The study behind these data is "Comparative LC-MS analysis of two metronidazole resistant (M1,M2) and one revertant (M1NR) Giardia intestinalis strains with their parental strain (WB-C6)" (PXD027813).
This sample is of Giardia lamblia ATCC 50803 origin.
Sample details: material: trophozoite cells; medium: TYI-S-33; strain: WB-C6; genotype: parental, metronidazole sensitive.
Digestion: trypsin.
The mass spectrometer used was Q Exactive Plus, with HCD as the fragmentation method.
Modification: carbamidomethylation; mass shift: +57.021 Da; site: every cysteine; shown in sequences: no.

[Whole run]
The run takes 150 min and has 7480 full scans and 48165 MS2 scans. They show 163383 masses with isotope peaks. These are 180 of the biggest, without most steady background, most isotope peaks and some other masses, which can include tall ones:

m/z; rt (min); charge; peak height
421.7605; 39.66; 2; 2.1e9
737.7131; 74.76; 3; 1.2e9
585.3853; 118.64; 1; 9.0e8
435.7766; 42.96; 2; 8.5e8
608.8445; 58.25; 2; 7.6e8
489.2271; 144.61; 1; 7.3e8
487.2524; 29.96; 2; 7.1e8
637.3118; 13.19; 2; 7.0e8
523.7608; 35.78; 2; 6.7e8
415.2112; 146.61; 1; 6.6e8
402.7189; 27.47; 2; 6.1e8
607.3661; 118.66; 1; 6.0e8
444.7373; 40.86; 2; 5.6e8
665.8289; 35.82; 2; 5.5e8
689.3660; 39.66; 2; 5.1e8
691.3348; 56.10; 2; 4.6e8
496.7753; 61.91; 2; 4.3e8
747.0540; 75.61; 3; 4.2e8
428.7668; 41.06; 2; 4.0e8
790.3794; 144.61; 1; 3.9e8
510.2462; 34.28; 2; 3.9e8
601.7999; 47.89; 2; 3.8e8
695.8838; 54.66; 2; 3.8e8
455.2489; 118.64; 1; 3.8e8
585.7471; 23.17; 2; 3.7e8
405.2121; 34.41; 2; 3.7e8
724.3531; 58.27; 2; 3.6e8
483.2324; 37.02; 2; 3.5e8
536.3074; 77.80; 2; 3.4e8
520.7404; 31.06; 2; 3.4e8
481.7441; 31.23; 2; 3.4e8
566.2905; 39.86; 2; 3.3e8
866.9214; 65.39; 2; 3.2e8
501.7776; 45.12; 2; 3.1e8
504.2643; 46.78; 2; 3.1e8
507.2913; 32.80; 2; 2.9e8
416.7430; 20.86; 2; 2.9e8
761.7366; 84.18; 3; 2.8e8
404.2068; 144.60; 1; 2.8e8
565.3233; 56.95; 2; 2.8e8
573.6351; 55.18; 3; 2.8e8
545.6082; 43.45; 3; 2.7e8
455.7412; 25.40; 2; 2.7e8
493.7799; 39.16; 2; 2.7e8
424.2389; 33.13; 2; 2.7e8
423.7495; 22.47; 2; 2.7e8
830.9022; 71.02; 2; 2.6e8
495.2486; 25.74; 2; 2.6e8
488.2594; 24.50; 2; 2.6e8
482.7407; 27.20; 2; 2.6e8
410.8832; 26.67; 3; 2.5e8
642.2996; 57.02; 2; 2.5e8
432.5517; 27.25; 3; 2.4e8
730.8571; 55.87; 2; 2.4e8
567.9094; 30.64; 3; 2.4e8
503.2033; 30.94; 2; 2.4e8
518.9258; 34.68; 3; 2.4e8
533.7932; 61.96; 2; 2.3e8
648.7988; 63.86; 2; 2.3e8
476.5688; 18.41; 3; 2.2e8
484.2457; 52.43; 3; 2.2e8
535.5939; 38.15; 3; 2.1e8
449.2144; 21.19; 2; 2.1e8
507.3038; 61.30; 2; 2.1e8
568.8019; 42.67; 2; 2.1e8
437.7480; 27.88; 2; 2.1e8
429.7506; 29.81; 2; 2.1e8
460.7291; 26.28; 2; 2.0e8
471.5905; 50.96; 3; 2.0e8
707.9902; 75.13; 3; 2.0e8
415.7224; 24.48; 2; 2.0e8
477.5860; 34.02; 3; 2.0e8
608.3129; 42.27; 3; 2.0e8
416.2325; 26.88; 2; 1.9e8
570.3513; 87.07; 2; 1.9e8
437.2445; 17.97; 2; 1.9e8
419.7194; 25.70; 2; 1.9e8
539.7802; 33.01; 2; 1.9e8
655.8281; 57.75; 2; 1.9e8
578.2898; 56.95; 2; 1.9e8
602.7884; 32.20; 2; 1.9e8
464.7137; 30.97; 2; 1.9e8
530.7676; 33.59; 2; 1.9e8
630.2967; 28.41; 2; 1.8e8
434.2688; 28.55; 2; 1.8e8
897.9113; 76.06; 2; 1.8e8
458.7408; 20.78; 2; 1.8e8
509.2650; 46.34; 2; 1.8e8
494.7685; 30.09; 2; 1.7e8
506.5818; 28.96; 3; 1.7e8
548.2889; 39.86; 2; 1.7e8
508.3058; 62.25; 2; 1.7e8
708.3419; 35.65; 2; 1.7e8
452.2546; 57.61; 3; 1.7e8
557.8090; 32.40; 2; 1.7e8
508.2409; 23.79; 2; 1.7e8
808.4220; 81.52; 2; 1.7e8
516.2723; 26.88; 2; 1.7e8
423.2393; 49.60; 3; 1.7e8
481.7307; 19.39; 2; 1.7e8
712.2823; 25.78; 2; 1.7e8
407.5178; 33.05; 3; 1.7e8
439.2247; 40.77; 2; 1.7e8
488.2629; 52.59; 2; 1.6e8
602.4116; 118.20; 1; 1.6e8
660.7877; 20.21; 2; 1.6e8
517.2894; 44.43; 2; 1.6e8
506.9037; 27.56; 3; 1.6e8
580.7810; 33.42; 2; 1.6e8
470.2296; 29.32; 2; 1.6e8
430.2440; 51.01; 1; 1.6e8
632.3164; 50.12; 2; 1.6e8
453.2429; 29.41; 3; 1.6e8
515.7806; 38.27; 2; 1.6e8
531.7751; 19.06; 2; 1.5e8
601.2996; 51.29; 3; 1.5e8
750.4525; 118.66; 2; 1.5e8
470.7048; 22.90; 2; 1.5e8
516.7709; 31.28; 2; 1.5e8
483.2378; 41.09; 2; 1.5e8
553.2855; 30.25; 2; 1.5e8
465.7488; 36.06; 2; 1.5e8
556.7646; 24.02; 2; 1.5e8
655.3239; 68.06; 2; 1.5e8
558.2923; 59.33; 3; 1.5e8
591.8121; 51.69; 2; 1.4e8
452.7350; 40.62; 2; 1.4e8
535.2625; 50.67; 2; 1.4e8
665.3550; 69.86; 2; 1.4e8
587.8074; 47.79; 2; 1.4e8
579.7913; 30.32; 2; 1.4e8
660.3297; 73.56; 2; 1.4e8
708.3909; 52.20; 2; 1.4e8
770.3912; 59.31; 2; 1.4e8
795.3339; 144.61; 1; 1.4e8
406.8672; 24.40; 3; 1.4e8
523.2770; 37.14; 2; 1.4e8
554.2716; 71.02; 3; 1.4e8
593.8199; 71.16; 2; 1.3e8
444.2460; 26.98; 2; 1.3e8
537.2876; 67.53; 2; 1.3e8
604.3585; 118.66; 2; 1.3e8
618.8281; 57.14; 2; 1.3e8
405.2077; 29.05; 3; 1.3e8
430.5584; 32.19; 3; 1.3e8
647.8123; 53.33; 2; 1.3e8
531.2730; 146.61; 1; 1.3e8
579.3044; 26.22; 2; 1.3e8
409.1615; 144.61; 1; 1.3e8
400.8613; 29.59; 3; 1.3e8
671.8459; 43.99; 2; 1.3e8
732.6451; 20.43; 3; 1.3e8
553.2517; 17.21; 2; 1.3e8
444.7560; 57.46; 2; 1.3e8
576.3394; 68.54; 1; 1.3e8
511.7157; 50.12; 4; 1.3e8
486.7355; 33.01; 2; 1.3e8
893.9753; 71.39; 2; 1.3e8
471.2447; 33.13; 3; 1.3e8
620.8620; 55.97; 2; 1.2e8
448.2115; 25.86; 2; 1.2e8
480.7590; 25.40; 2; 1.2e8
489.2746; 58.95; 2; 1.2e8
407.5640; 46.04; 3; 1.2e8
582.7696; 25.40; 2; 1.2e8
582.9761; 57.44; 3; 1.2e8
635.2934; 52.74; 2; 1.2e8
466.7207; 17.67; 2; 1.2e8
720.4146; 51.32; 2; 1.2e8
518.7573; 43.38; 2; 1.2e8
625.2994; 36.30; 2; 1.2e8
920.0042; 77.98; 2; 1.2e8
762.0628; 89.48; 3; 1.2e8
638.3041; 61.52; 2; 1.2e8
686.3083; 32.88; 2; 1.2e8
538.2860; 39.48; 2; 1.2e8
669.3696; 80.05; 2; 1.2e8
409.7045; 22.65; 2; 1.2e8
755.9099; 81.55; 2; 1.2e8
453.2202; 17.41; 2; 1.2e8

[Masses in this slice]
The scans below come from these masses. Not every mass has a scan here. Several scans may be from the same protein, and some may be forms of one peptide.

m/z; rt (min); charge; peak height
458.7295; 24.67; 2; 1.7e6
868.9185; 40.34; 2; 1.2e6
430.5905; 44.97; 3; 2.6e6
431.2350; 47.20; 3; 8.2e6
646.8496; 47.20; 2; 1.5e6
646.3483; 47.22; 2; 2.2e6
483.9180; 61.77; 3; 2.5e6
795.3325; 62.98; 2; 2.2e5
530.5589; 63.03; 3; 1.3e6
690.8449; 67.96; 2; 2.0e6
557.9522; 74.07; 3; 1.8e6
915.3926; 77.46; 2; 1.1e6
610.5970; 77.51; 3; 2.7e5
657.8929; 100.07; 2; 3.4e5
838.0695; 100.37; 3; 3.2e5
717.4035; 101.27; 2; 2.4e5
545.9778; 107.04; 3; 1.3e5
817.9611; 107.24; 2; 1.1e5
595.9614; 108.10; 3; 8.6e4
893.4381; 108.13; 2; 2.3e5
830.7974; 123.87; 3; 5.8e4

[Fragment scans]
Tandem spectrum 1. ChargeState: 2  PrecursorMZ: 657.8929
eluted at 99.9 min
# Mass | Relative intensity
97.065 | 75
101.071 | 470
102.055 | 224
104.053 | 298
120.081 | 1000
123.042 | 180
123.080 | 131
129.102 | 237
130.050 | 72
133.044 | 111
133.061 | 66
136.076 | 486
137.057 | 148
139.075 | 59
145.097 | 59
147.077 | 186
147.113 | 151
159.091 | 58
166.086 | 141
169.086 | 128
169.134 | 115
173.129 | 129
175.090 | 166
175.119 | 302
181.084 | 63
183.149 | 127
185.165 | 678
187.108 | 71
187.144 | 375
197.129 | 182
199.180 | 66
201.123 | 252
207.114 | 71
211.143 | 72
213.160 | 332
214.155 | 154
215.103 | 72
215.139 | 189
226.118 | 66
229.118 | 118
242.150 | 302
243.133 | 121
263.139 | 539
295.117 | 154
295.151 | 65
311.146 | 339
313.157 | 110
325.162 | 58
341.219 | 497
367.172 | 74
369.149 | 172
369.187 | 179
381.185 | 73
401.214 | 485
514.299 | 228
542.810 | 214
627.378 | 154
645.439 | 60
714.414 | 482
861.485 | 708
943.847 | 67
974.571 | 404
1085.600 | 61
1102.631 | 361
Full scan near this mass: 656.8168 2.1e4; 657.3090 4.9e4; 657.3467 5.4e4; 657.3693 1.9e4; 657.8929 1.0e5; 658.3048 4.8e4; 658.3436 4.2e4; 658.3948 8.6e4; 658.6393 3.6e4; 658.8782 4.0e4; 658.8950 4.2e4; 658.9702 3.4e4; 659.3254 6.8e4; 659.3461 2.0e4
First choice: VIQLFSLLPER, probability 0.99
From: Uncharacterized protein (GL50803_0010698, A8BD37)
Interpreted peaks:
120.081	immonium F
861.485	y_7
185.165	a_2
341.219	b_3
401.214	y_3
714.414	y_6
101.071	immonium Q
974.571	y_8
1102.631	y_9
213.160	b_2
242.150	IQ internal
175.119	y_1
201.123	SL internal
514.299	y_4
102.055	immonium E
542.810	y_9-H2O^2
627.378	y_5
214.155	IQ-CO internal
173.129	SL-CO internal
183.149	LP-CO internal
211.143	LP internal
1085.600	y_9-NH3

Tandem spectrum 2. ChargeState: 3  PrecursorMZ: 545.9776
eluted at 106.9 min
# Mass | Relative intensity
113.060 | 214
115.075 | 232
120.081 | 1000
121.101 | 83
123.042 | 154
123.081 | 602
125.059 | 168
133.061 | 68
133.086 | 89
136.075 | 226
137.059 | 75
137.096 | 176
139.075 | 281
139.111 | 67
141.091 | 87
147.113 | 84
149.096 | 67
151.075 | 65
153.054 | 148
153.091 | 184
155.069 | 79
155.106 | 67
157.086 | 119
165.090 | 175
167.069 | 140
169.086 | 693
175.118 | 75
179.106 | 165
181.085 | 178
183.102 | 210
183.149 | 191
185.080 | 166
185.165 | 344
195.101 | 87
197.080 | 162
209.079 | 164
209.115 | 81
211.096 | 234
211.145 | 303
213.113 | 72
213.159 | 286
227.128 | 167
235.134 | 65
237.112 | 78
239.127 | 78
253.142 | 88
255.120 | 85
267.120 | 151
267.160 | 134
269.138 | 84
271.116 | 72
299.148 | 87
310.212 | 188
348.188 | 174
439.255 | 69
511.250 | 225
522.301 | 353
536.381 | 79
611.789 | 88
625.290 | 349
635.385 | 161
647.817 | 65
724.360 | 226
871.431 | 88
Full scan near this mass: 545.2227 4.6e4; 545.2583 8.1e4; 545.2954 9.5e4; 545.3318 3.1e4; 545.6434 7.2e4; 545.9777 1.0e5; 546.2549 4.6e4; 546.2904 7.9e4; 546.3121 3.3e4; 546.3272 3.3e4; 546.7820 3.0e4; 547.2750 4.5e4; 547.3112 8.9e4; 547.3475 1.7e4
First choice: VLLPLVEFVNYNSK isolated at M+1, probability 0.99
From: Uncharacterized protein (GL50803_0010698, A8BD37)
Interpreted peaks:
120.081	immonium F
625.290	y_5
185.165	a_2
213.159	b_2
724.360	y_6
136.075	immonium Y
511.250	y_4
310.212	PLV internal
348.188	y_3
871.431	y_7
147.113	y_1
536.381	b_5
439.255	PLVE internal

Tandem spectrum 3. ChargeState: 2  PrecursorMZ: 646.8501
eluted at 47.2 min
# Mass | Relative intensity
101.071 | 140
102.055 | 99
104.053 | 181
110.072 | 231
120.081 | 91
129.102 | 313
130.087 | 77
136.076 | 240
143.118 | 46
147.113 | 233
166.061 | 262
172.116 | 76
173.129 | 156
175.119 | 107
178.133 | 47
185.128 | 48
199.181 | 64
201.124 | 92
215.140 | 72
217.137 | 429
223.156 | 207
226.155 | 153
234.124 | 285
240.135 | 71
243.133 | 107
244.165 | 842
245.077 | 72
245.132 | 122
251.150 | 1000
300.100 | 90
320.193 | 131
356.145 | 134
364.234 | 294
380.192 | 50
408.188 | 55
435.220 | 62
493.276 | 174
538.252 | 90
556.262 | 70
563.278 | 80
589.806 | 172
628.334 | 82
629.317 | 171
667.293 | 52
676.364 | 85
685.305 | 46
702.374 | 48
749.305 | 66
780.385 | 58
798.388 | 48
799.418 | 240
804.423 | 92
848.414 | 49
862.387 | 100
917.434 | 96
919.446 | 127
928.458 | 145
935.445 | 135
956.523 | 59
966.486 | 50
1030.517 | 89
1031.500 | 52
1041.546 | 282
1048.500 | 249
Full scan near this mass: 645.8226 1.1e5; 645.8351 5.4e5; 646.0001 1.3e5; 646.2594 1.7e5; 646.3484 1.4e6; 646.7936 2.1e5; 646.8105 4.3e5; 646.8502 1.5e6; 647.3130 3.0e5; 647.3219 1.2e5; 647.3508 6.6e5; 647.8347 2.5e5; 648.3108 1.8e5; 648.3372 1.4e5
First choice: LHLEPEESIPK isolated at M+1, probability 0.99
From: Uncharacterized protein (GL50803_0010698, A8BD37)
Interpreted peaks:
251.150	b_2
244.165	y_2
129.102	y_1-H2O
364.234	b_3
1041.546	y_9
799.418	y_7
147.113	y_1
110.072	immonium H
223.156	a_2
493.276	b_4
589.806	y_10^2
173.129	SI-CO internal
226.155	y_2-H2O
928.458	y_8
935.445	b_8
356.145	EPE internal
243.133	LE internal
102.055	immonium E
917.434	b_8-H2O
201.124	SI internal
1030.517	b_9-H2O
130.087	y_1-NH3
215.140	LE-CO internal
556.262	PEESI internal
380.192	HLE internal
848.414	b_7

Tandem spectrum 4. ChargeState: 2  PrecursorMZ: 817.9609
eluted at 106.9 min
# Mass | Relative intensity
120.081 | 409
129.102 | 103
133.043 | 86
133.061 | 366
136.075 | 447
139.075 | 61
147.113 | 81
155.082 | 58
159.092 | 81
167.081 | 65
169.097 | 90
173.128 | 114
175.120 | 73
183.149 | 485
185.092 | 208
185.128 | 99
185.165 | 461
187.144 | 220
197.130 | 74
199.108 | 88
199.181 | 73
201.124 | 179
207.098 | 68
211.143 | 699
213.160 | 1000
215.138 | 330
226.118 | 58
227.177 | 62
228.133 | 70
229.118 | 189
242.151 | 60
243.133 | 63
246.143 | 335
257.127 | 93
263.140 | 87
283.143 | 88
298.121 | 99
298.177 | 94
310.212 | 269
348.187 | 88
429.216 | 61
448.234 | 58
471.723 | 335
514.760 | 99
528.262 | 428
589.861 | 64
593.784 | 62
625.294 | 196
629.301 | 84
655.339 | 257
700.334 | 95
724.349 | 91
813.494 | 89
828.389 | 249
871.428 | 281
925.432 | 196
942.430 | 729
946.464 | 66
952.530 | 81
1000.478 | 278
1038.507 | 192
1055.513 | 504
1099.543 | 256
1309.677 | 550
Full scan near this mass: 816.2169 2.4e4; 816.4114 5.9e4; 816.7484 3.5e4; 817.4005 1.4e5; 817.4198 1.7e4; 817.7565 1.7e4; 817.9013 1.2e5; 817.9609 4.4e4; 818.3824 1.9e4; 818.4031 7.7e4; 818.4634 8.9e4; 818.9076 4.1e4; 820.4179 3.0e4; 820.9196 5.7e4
First choice: VLLPLVEFVNYNSK, probability 0.99
From: Uncharacterized protein (GL50803_0010698, A8BD37)
Interpreted peaks:
213.160	b_2
1309.677	y_11
185.165	a_2
136.075	immonium Y
120.081	immonium F
871.428	y_7
1000.478	y_8
310.212	PLV internal
655.339	y_11^2
1099.543	y_9
625.294	y_5
129.102	y_1-H2O
348.187	y_3
147.113	y_1

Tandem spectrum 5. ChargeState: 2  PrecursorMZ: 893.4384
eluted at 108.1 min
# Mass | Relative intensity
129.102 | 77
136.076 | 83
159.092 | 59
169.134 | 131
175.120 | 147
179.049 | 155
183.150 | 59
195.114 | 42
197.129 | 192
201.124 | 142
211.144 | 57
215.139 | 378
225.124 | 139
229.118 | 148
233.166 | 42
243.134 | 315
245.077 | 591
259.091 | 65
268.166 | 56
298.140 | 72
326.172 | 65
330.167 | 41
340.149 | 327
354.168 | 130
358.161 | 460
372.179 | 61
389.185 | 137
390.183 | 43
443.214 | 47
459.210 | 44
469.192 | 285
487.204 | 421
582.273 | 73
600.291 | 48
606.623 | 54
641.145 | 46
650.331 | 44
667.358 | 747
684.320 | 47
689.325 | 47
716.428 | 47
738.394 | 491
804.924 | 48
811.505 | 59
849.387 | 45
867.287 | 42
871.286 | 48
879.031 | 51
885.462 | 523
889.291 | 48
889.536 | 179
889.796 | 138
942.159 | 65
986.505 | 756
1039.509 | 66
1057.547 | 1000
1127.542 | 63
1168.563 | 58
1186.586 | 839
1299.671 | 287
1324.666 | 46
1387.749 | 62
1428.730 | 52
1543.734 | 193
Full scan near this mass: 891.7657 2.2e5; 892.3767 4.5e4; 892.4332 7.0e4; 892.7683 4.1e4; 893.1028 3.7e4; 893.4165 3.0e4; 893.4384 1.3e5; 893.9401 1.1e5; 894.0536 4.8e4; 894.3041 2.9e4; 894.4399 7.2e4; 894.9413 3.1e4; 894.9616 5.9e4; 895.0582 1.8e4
First choice: EIDELEATFAPTFFR, probability 0.99
From: Uncharacterized protein (GL50803_0010698, A8BD37)
Interpreted peaks:
1057.547	y_9
1186.586	y_10
986.505	y_8
667.358	y_5
245.077	DE internal
885.462	y_7
738.394	y_6
358.161	b_3
487.204	b_4
215.139	a_2
340.149	b_3-H2O
243.134	b_2
1299.671	y_11
469.192	b_4-H2O
1543.734	y_13
229.118	ID internal
175.120	y_1
201.124	ID-CO internal
225.124	b_2-H2O
354.168	ELE-H2O internal
582.273	b_5-H2O
372.179	ELE internal
1168.563	y_10-H2O
1428.730	y_12
600.291	b_5
443.214	ELEA internal
650.331	y_11^2
459.210	a_4
330.167	a_3

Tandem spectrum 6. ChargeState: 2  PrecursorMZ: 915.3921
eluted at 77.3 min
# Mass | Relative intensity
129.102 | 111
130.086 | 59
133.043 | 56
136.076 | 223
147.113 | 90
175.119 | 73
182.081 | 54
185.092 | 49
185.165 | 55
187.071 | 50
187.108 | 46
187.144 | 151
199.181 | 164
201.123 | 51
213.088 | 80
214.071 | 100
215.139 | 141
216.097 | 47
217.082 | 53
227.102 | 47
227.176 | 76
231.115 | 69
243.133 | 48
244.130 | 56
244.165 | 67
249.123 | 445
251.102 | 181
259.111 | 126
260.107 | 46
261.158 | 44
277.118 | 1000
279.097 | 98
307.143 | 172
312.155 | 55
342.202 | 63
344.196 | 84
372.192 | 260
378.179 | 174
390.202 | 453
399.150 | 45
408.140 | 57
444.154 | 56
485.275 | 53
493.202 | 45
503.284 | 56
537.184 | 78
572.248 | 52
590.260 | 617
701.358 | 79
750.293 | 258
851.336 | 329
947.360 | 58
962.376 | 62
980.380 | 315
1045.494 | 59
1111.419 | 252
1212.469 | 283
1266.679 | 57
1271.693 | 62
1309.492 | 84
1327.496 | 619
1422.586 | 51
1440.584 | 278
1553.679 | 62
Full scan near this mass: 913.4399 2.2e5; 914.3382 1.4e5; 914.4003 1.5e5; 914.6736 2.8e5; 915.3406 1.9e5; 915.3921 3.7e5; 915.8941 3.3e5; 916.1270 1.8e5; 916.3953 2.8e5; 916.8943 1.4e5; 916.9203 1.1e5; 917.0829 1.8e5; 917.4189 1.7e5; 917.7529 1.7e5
First choice: EFLIDTMETCPDACK, probability 0.99
From: Uncharacterized protein (GL50803_0010698, A8BD37)
Interpreted peaks:
277.118	b_2
1327.496	y_11
590.260	y_5
390.202	b_3
249.123	a_2
851.336	y_7
980.380	y_8
1212.469	y_10
1440.584	y_12
372.192	b_3-H2O
750.293	y_6
1111.419	y_9
378.179	y_3
307.143	y_2
199.181	LI-CO internal
259.111	b_2-H2O
129.102	y_1-H2O
147.113	y_1
1309.492	y_11-H2O
213.088	PD internal
701.358	b_6-H2O
227.176	LI internal
342.202	LID internal
1553.679	y_13
962.376	y_8-H2O
130.086	y_1-NH3
133.043	immonium C(cam)
444.154	CPDA internal
503.284	b_4
217.082	DT internal
485.275	b_4-H2O
572.248	y_5-H2O
1422.586	y_12-H2O
187.071	DA internal
185.092	PD-CO internal
493.202	y_4
261.158	FL internal

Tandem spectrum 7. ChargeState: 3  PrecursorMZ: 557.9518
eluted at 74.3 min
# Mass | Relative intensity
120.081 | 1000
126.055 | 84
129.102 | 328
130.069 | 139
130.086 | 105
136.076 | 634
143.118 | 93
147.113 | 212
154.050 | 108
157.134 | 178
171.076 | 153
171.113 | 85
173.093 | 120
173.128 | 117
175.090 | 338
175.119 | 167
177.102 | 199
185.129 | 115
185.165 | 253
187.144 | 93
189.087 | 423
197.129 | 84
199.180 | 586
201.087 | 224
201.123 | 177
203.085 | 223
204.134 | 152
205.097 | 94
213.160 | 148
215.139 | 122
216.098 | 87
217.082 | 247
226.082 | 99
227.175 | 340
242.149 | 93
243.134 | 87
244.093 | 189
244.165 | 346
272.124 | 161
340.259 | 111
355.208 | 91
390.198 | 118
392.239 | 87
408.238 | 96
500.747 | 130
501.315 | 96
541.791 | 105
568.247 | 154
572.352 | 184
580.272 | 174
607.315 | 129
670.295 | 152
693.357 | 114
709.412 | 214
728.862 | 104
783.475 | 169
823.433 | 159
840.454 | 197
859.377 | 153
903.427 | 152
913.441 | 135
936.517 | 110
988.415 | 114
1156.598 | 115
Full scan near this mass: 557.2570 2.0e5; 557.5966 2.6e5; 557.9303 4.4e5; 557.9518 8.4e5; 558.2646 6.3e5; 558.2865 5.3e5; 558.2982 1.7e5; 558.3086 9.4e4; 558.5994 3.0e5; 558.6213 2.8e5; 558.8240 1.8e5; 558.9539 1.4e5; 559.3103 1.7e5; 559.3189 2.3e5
First choice: MAEALGYIEEAHIPK, probability 0.90
From: Uncharacterized protein (GL50803_0010698, A8BD37)
Interpreted peaks:
136.076	immonium Y
244.165	y_2
175.090	a_2
129.102	y_1-H2O
203.085	b_2
147.113	y_1
823.433	y_7
1156.598	y_10
936.517	y_8
130.086	y_1-NH3

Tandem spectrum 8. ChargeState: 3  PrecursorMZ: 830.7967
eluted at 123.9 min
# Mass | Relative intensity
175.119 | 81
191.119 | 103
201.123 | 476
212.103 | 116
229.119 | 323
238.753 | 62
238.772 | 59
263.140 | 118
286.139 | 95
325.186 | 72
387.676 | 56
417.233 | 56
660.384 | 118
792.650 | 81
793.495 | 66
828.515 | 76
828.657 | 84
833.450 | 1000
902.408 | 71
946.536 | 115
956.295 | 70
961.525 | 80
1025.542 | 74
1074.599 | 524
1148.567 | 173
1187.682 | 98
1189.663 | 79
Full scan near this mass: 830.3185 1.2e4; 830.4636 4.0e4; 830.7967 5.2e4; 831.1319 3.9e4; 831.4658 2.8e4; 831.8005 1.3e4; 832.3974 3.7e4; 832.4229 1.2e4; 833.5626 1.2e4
First choice: DILPNLVASHELLQLPFEALTR isolated at M+1, probability 0.90
From: Uncharacterized protein (GL50803_0010698, A8BD37)
Interpreted peaks:
833.450	y_7
1074.599	y_9
201.123	a_2
229.119	b_2
212.103	PN internal
946.536	y_8
1187.682	y_10
175.119	y_1
325.186	LPN internal
417.233	y_7^2

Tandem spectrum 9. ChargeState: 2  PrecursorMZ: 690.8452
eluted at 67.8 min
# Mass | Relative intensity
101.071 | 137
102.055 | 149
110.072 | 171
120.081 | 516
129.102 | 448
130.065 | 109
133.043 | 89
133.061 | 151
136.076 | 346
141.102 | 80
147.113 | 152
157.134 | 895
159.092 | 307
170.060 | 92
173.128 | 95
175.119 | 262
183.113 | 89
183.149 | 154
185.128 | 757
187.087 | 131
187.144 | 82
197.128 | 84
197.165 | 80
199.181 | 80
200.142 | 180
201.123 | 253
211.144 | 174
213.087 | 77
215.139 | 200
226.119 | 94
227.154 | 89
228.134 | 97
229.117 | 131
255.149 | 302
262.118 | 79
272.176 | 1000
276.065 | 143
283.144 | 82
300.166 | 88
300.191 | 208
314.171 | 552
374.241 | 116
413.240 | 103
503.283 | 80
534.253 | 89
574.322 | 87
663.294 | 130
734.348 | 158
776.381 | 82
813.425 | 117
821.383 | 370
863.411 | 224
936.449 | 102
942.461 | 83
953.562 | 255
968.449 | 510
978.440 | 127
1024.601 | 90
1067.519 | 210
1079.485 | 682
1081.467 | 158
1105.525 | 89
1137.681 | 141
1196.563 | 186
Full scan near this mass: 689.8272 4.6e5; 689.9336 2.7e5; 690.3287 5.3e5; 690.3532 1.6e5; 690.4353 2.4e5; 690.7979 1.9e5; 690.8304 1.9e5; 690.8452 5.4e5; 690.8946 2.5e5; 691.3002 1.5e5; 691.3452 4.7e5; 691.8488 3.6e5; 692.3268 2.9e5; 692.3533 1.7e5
First choice: AIEVFSCAENLK, probability 0.99
From: Uncharacterized protein (GL50803_0010698, A8BD37)
Interpreted peaks:
157.134	a_2
185.128	b_2
314.171	b_3
120.081	immonium F
968.449	y_8
129.102	y_1-H2O
821.383	y_7
1067.519	y_9
1196.563	y_10
734.348	y_6
147.113	y_1
102.055	immonium E
374.241	y_3
413.240	b_4
133.043	immonium C(cam)
574.322	y_5
503.283	y_4

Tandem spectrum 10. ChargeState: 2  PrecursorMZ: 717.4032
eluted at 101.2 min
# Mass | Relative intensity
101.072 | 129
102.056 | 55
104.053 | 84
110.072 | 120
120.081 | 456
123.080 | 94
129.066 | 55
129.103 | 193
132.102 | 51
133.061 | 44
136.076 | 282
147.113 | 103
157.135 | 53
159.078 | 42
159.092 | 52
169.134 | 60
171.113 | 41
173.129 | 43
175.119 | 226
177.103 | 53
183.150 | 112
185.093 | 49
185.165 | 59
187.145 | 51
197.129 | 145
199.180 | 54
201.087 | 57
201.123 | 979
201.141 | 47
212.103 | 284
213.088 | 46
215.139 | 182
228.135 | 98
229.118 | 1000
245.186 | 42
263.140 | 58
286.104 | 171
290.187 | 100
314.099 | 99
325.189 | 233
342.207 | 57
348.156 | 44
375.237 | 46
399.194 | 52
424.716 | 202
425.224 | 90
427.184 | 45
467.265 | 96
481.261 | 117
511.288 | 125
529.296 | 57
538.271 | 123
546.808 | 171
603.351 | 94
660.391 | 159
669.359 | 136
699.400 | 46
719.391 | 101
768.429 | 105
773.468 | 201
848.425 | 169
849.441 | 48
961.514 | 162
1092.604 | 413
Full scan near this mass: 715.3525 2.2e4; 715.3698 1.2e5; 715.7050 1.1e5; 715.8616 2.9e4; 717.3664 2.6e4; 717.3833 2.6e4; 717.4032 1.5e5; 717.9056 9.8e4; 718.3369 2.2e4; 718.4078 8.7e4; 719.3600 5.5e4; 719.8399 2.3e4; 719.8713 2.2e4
First choice: DILPNLVASHELL, probability 0.99
From: Uncharacterized protein (GL50803_0010698, A8BD37)
Interpreted peaks:
229.118	b_2
201.123	a_2
1092.604	y_10
325.189	LPN internal
546.808	y_10^2
669.359	y_6
511.288	y_4
110.072	immonium H
768.429	y_7
603.351	y_11^2
342.207	b_3
102.056	immonium E
132.102	y_1
245.186	y_2

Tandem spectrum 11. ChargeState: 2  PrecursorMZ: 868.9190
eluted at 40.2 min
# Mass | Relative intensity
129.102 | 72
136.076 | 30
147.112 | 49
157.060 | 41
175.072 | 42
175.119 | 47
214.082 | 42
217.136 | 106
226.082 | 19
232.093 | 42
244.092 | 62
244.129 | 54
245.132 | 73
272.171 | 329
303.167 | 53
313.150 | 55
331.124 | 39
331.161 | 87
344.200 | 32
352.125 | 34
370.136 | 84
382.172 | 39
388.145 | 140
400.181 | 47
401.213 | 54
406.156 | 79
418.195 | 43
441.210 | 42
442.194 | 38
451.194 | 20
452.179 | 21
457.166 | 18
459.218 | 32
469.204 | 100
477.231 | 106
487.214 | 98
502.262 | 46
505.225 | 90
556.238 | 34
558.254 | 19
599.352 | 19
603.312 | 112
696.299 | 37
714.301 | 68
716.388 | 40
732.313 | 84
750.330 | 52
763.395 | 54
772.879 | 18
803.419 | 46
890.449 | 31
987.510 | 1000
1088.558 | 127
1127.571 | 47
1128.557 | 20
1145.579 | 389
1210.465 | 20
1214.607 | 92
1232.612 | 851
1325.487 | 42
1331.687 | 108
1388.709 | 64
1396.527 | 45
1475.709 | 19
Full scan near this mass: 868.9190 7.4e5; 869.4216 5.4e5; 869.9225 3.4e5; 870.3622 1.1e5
First choice: SSSSGVSGTPSSLTTEPR, probability 0.99
From: Uncharacterized protein (GL50803_0010698, A8BD37)
Interpreted peaks:
987.510	y_9
1232.612	y_12
1145.579	y_11
272.171	y_2
388.145	b_5-H2O
1088.558	y_10
603.312	y_5
1331.687	y_13
477.231	a_6
487.214	b_6-H2O
1214.607	y_12-H2O
505.225	b_6
331.161	SSGV internal
732.313	b_9-H2O
406.156	b_5
1388.709	y_14
244.092	b_3-H2O
244.129	SGV internal
401.213	y_3
750.330	b_9
175.119	y_1
1127.571	y_11-H2O
502.262	y_4
803.419	y_7
214.082	SSG-H2O internal
232.093	SSG internal
175.072	b_2
157.060	b_2-H2O
716.388	y_6
331.124	b_4-H2O
890.449	y_8
1128.557	y_11-NH3
772.879	y_16-H2O^2

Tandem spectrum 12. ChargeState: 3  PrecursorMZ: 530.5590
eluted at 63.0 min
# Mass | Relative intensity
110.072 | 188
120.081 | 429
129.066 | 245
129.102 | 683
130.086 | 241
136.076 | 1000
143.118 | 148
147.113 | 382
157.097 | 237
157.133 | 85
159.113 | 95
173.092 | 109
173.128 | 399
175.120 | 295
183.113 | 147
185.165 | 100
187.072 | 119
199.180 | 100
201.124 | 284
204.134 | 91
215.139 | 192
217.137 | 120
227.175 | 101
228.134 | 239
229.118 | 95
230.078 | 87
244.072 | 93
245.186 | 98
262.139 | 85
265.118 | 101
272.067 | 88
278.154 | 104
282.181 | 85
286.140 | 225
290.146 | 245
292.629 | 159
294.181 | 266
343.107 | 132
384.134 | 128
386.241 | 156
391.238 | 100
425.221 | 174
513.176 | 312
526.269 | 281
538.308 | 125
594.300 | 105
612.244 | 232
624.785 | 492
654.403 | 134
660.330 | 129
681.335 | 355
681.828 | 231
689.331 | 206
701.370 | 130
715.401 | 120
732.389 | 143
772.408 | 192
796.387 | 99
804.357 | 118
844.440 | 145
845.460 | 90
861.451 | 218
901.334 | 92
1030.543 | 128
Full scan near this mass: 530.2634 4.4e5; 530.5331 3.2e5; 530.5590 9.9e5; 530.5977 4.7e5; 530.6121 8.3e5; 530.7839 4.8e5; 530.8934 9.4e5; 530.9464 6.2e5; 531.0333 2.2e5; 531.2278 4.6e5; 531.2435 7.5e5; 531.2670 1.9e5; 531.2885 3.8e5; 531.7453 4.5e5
First choice: DMHEVSSDYTMFK, probability 0.99
From: Uncharacterized protein (GL50803_0010698, A8BD37)
Interpreted peaks:
136.076	immonium Y
129.102	y_1-H2O
120.081	immonium F
147.113	y_1
513.176	b_4
526.269	y_4
294.181	y_2
130.086	y_1-NH3
612.244	b_5
689.331	y_5
110.072	immonium H
425.221	y_3
384.134	b_3
804.357	y_6
901.334	b_8

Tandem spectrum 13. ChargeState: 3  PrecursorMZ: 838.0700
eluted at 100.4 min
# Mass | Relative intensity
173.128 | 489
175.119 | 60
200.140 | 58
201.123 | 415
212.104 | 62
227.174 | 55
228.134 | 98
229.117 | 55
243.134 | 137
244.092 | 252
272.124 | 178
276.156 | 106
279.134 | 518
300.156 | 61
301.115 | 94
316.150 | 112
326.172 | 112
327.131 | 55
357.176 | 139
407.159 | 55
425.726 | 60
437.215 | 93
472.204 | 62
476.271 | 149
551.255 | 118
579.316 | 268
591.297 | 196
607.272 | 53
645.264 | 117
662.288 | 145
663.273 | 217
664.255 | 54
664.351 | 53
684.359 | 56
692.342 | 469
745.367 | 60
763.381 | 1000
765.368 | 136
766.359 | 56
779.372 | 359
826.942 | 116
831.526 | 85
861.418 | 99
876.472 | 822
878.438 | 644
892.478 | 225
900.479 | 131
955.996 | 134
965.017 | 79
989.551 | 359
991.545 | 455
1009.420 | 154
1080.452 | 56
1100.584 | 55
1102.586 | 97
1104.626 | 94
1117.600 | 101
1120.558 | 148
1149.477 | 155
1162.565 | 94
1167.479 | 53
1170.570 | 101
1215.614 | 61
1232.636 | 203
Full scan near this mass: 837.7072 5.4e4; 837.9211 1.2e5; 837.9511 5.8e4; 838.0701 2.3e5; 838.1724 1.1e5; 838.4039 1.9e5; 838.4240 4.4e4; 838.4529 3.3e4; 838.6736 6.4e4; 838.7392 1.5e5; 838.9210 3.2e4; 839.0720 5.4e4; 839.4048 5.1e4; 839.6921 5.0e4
First choice: SIYDQSEADASIDQLIATDSLEK, probability 0.99
From: Uncharacterized protein (GL50803_0010698, A8BD37)
Interpreted peaks:
763.381	y_7
876.472	y_8
173.128	a_2
692.342	y_6
201.123	b_2
989.551	y_9
244.092	DQ internal
1232.636	y_11
591.297	y_5
1149.477	b_11-H2O
476.271	y_4
357.176	IDQ internal
243.134	LE internal
316.150	SID internal
276.156	y_2
1117.600	y_10
1215.614	y_11-NH3
745.367	y_7-H2O
1080.452	b_10
229.117	ID internal
227.174	LI internal
1100.584	y_10-NH3
607.272	b_5
1167.479	b_11
664.351	y_12-H2O^2

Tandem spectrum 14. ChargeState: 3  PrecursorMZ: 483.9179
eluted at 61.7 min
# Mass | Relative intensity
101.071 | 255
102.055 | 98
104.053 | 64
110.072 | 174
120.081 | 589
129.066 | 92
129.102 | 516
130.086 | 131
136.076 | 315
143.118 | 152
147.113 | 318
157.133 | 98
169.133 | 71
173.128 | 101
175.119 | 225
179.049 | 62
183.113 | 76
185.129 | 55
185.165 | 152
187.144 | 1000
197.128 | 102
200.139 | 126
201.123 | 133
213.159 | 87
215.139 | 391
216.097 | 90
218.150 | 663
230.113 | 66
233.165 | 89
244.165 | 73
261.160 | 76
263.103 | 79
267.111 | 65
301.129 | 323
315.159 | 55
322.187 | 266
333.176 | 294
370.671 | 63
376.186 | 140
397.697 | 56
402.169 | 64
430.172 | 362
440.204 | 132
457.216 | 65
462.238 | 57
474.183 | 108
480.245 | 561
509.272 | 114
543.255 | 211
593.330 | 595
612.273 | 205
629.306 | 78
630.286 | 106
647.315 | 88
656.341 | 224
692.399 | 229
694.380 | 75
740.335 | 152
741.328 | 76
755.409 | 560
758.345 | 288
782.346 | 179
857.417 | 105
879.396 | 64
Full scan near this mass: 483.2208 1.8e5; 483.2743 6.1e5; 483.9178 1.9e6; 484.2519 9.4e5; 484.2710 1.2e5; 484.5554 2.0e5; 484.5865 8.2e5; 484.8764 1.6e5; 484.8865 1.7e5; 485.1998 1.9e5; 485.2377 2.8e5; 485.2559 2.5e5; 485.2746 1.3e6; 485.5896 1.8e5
First choice: YHELSQVIFDAK, probability 0.99
From: Uncharacterized protein (GL50803_0010698, A8BD37)
Interpreted peaks:
218.150	y_2
593.330	y_5
120.081	immonium F
480.245	y_4
129.102	y_1-H2O
430.172	b_3
301.129	b_2
147.113	y_1
136.076	immonium Y
333.176	y_3
758.345	b_6
101.071	immonium Q
692.399	y_6
543.255	b_4
612.273	b_5-H2O
110.072	immonium H
185.165	VI-CO internal
740.335	b_6-H2O
376.186	IFD internal
201.123	y_2-NH3
130.086	y_1-NH3
200.139	y_2-H2O
630.286	b_5
857.417	b_7
102.055	immonium E
216.097	SQ internal
233.165	IF-CO internal
213.159	VI internal
263.103	FD internal
261.160	IF internal
267.111	HE internal
370.671	b_6-H2O^2
462.238	y_4-H2O

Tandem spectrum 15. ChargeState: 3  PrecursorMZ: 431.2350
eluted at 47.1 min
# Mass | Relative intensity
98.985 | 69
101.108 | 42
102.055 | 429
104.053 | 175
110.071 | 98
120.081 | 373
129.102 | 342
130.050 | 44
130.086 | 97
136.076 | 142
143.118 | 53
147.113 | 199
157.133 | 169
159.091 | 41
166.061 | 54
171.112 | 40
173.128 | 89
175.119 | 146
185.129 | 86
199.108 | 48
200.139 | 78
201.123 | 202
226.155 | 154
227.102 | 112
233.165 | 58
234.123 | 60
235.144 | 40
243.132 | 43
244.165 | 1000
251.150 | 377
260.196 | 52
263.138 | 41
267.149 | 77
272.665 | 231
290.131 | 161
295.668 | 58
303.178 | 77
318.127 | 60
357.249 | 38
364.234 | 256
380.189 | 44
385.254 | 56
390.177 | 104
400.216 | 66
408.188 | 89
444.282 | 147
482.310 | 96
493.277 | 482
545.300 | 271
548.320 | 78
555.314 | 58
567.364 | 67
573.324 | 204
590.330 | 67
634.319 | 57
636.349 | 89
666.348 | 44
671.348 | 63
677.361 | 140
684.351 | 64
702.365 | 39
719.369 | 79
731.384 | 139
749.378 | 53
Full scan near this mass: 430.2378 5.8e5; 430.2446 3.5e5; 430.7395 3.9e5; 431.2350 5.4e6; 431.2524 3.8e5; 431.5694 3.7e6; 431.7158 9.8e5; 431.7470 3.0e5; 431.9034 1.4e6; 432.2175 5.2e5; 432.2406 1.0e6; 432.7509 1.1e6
First choice: LHLEPEESIPK, probability 0.99
From: Uncharacterized protein (GL50803_0010698, A8BD37)
Interpreted peaks:
244.165	y_2
493.277	b_4
102.055	immonium E
251.150	b_2
129.102	y_1-H2O
364.234	b_3
573.324	y_5
147.113	y_1
226.155	y_2-H2O
444.282	y_4
110.071	immonium H
130.086	y_1-NH3
719.369	b_6
590.330	b_5
400.216	y_7^2
684.351	y_6-H2O
295.668	b_5^2
555.314	y_5-H2O
101.108	immonium K
702.365	y_6
357.249	y_3

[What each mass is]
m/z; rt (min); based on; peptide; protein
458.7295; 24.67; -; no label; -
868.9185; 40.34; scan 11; SSSSGVSGTPSSLTTEPR; Uncharacterized protein (A8BD37)
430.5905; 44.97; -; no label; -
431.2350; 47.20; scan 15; LHLEPEESIPK; Uncharacterized protein (A8BD37)
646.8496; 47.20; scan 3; LHLEPEESIPK isolated at M+1; Uncharacterized protein (A8BD37)
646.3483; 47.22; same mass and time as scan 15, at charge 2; LHLEPEESIPK; Uncharacterized protein (A8BD37)
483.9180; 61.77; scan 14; YHELSQVIFDAK; Uncharacterized protein (A8BD37)
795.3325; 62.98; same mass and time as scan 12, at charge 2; DMHEVSSDYTMFK; Uncharacterized protein (A8BD37)
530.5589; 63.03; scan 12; DMHEVSSDYTMFK; Uncharacterized protein (A8BD37)
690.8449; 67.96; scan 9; AIEVFSCAENLK; Uncharacterized protein (A8BD37)
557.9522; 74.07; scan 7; MAEALGYIEEAHIPK; Uncharacterized protein (A8BD37)
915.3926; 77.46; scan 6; EFLIDTMETCPDACK; Uncharacterized protein (A8BD37)
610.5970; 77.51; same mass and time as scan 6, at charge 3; EFLIDTMETCPDACK; Uncharacterized protein (A8BD37)
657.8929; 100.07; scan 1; VIQLFSLLPER; Uncharacterized protein (A8BD37)
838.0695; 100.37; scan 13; SIYDQSEADASIDQLIATDSLEK; Uncharacterized protein (A8BD37)
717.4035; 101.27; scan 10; DILPNLVASHELL; Uncharacterized protein (A8BD37)
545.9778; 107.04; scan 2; VLLPLVEFVNYNSK isolated at M+1; Uncharacterized protein (A8BD37)
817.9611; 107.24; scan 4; VLLPLVEFVNYNSK; Uncharacterized protein (A8BD37)
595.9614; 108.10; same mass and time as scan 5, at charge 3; EIDELEATFAPTFFR; Uncharacterized protein (A8BD37)
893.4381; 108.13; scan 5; EIDELEATFAPTFFR; Uncharacterized protein (A8BD37)
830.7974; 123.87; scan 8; DILPNLVASHELLQLPFEALTR isolated at M+1; Uncharacterized protein (A8BD37)

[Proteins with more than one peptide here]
- Scans 1, 2, 3, 4, 5, 6, 7, 8, 9, 10, 11, 12, 13, 14 and 15: 13 peptides of Uncharacterized protein (GL50803_0010698, A8BD37). These scans cover residues 14-36, 84-117, 190-204, 304-315, 325-339, 353-370, 378-403, 547-560, 574-586 and 673-683 of its 770 residues.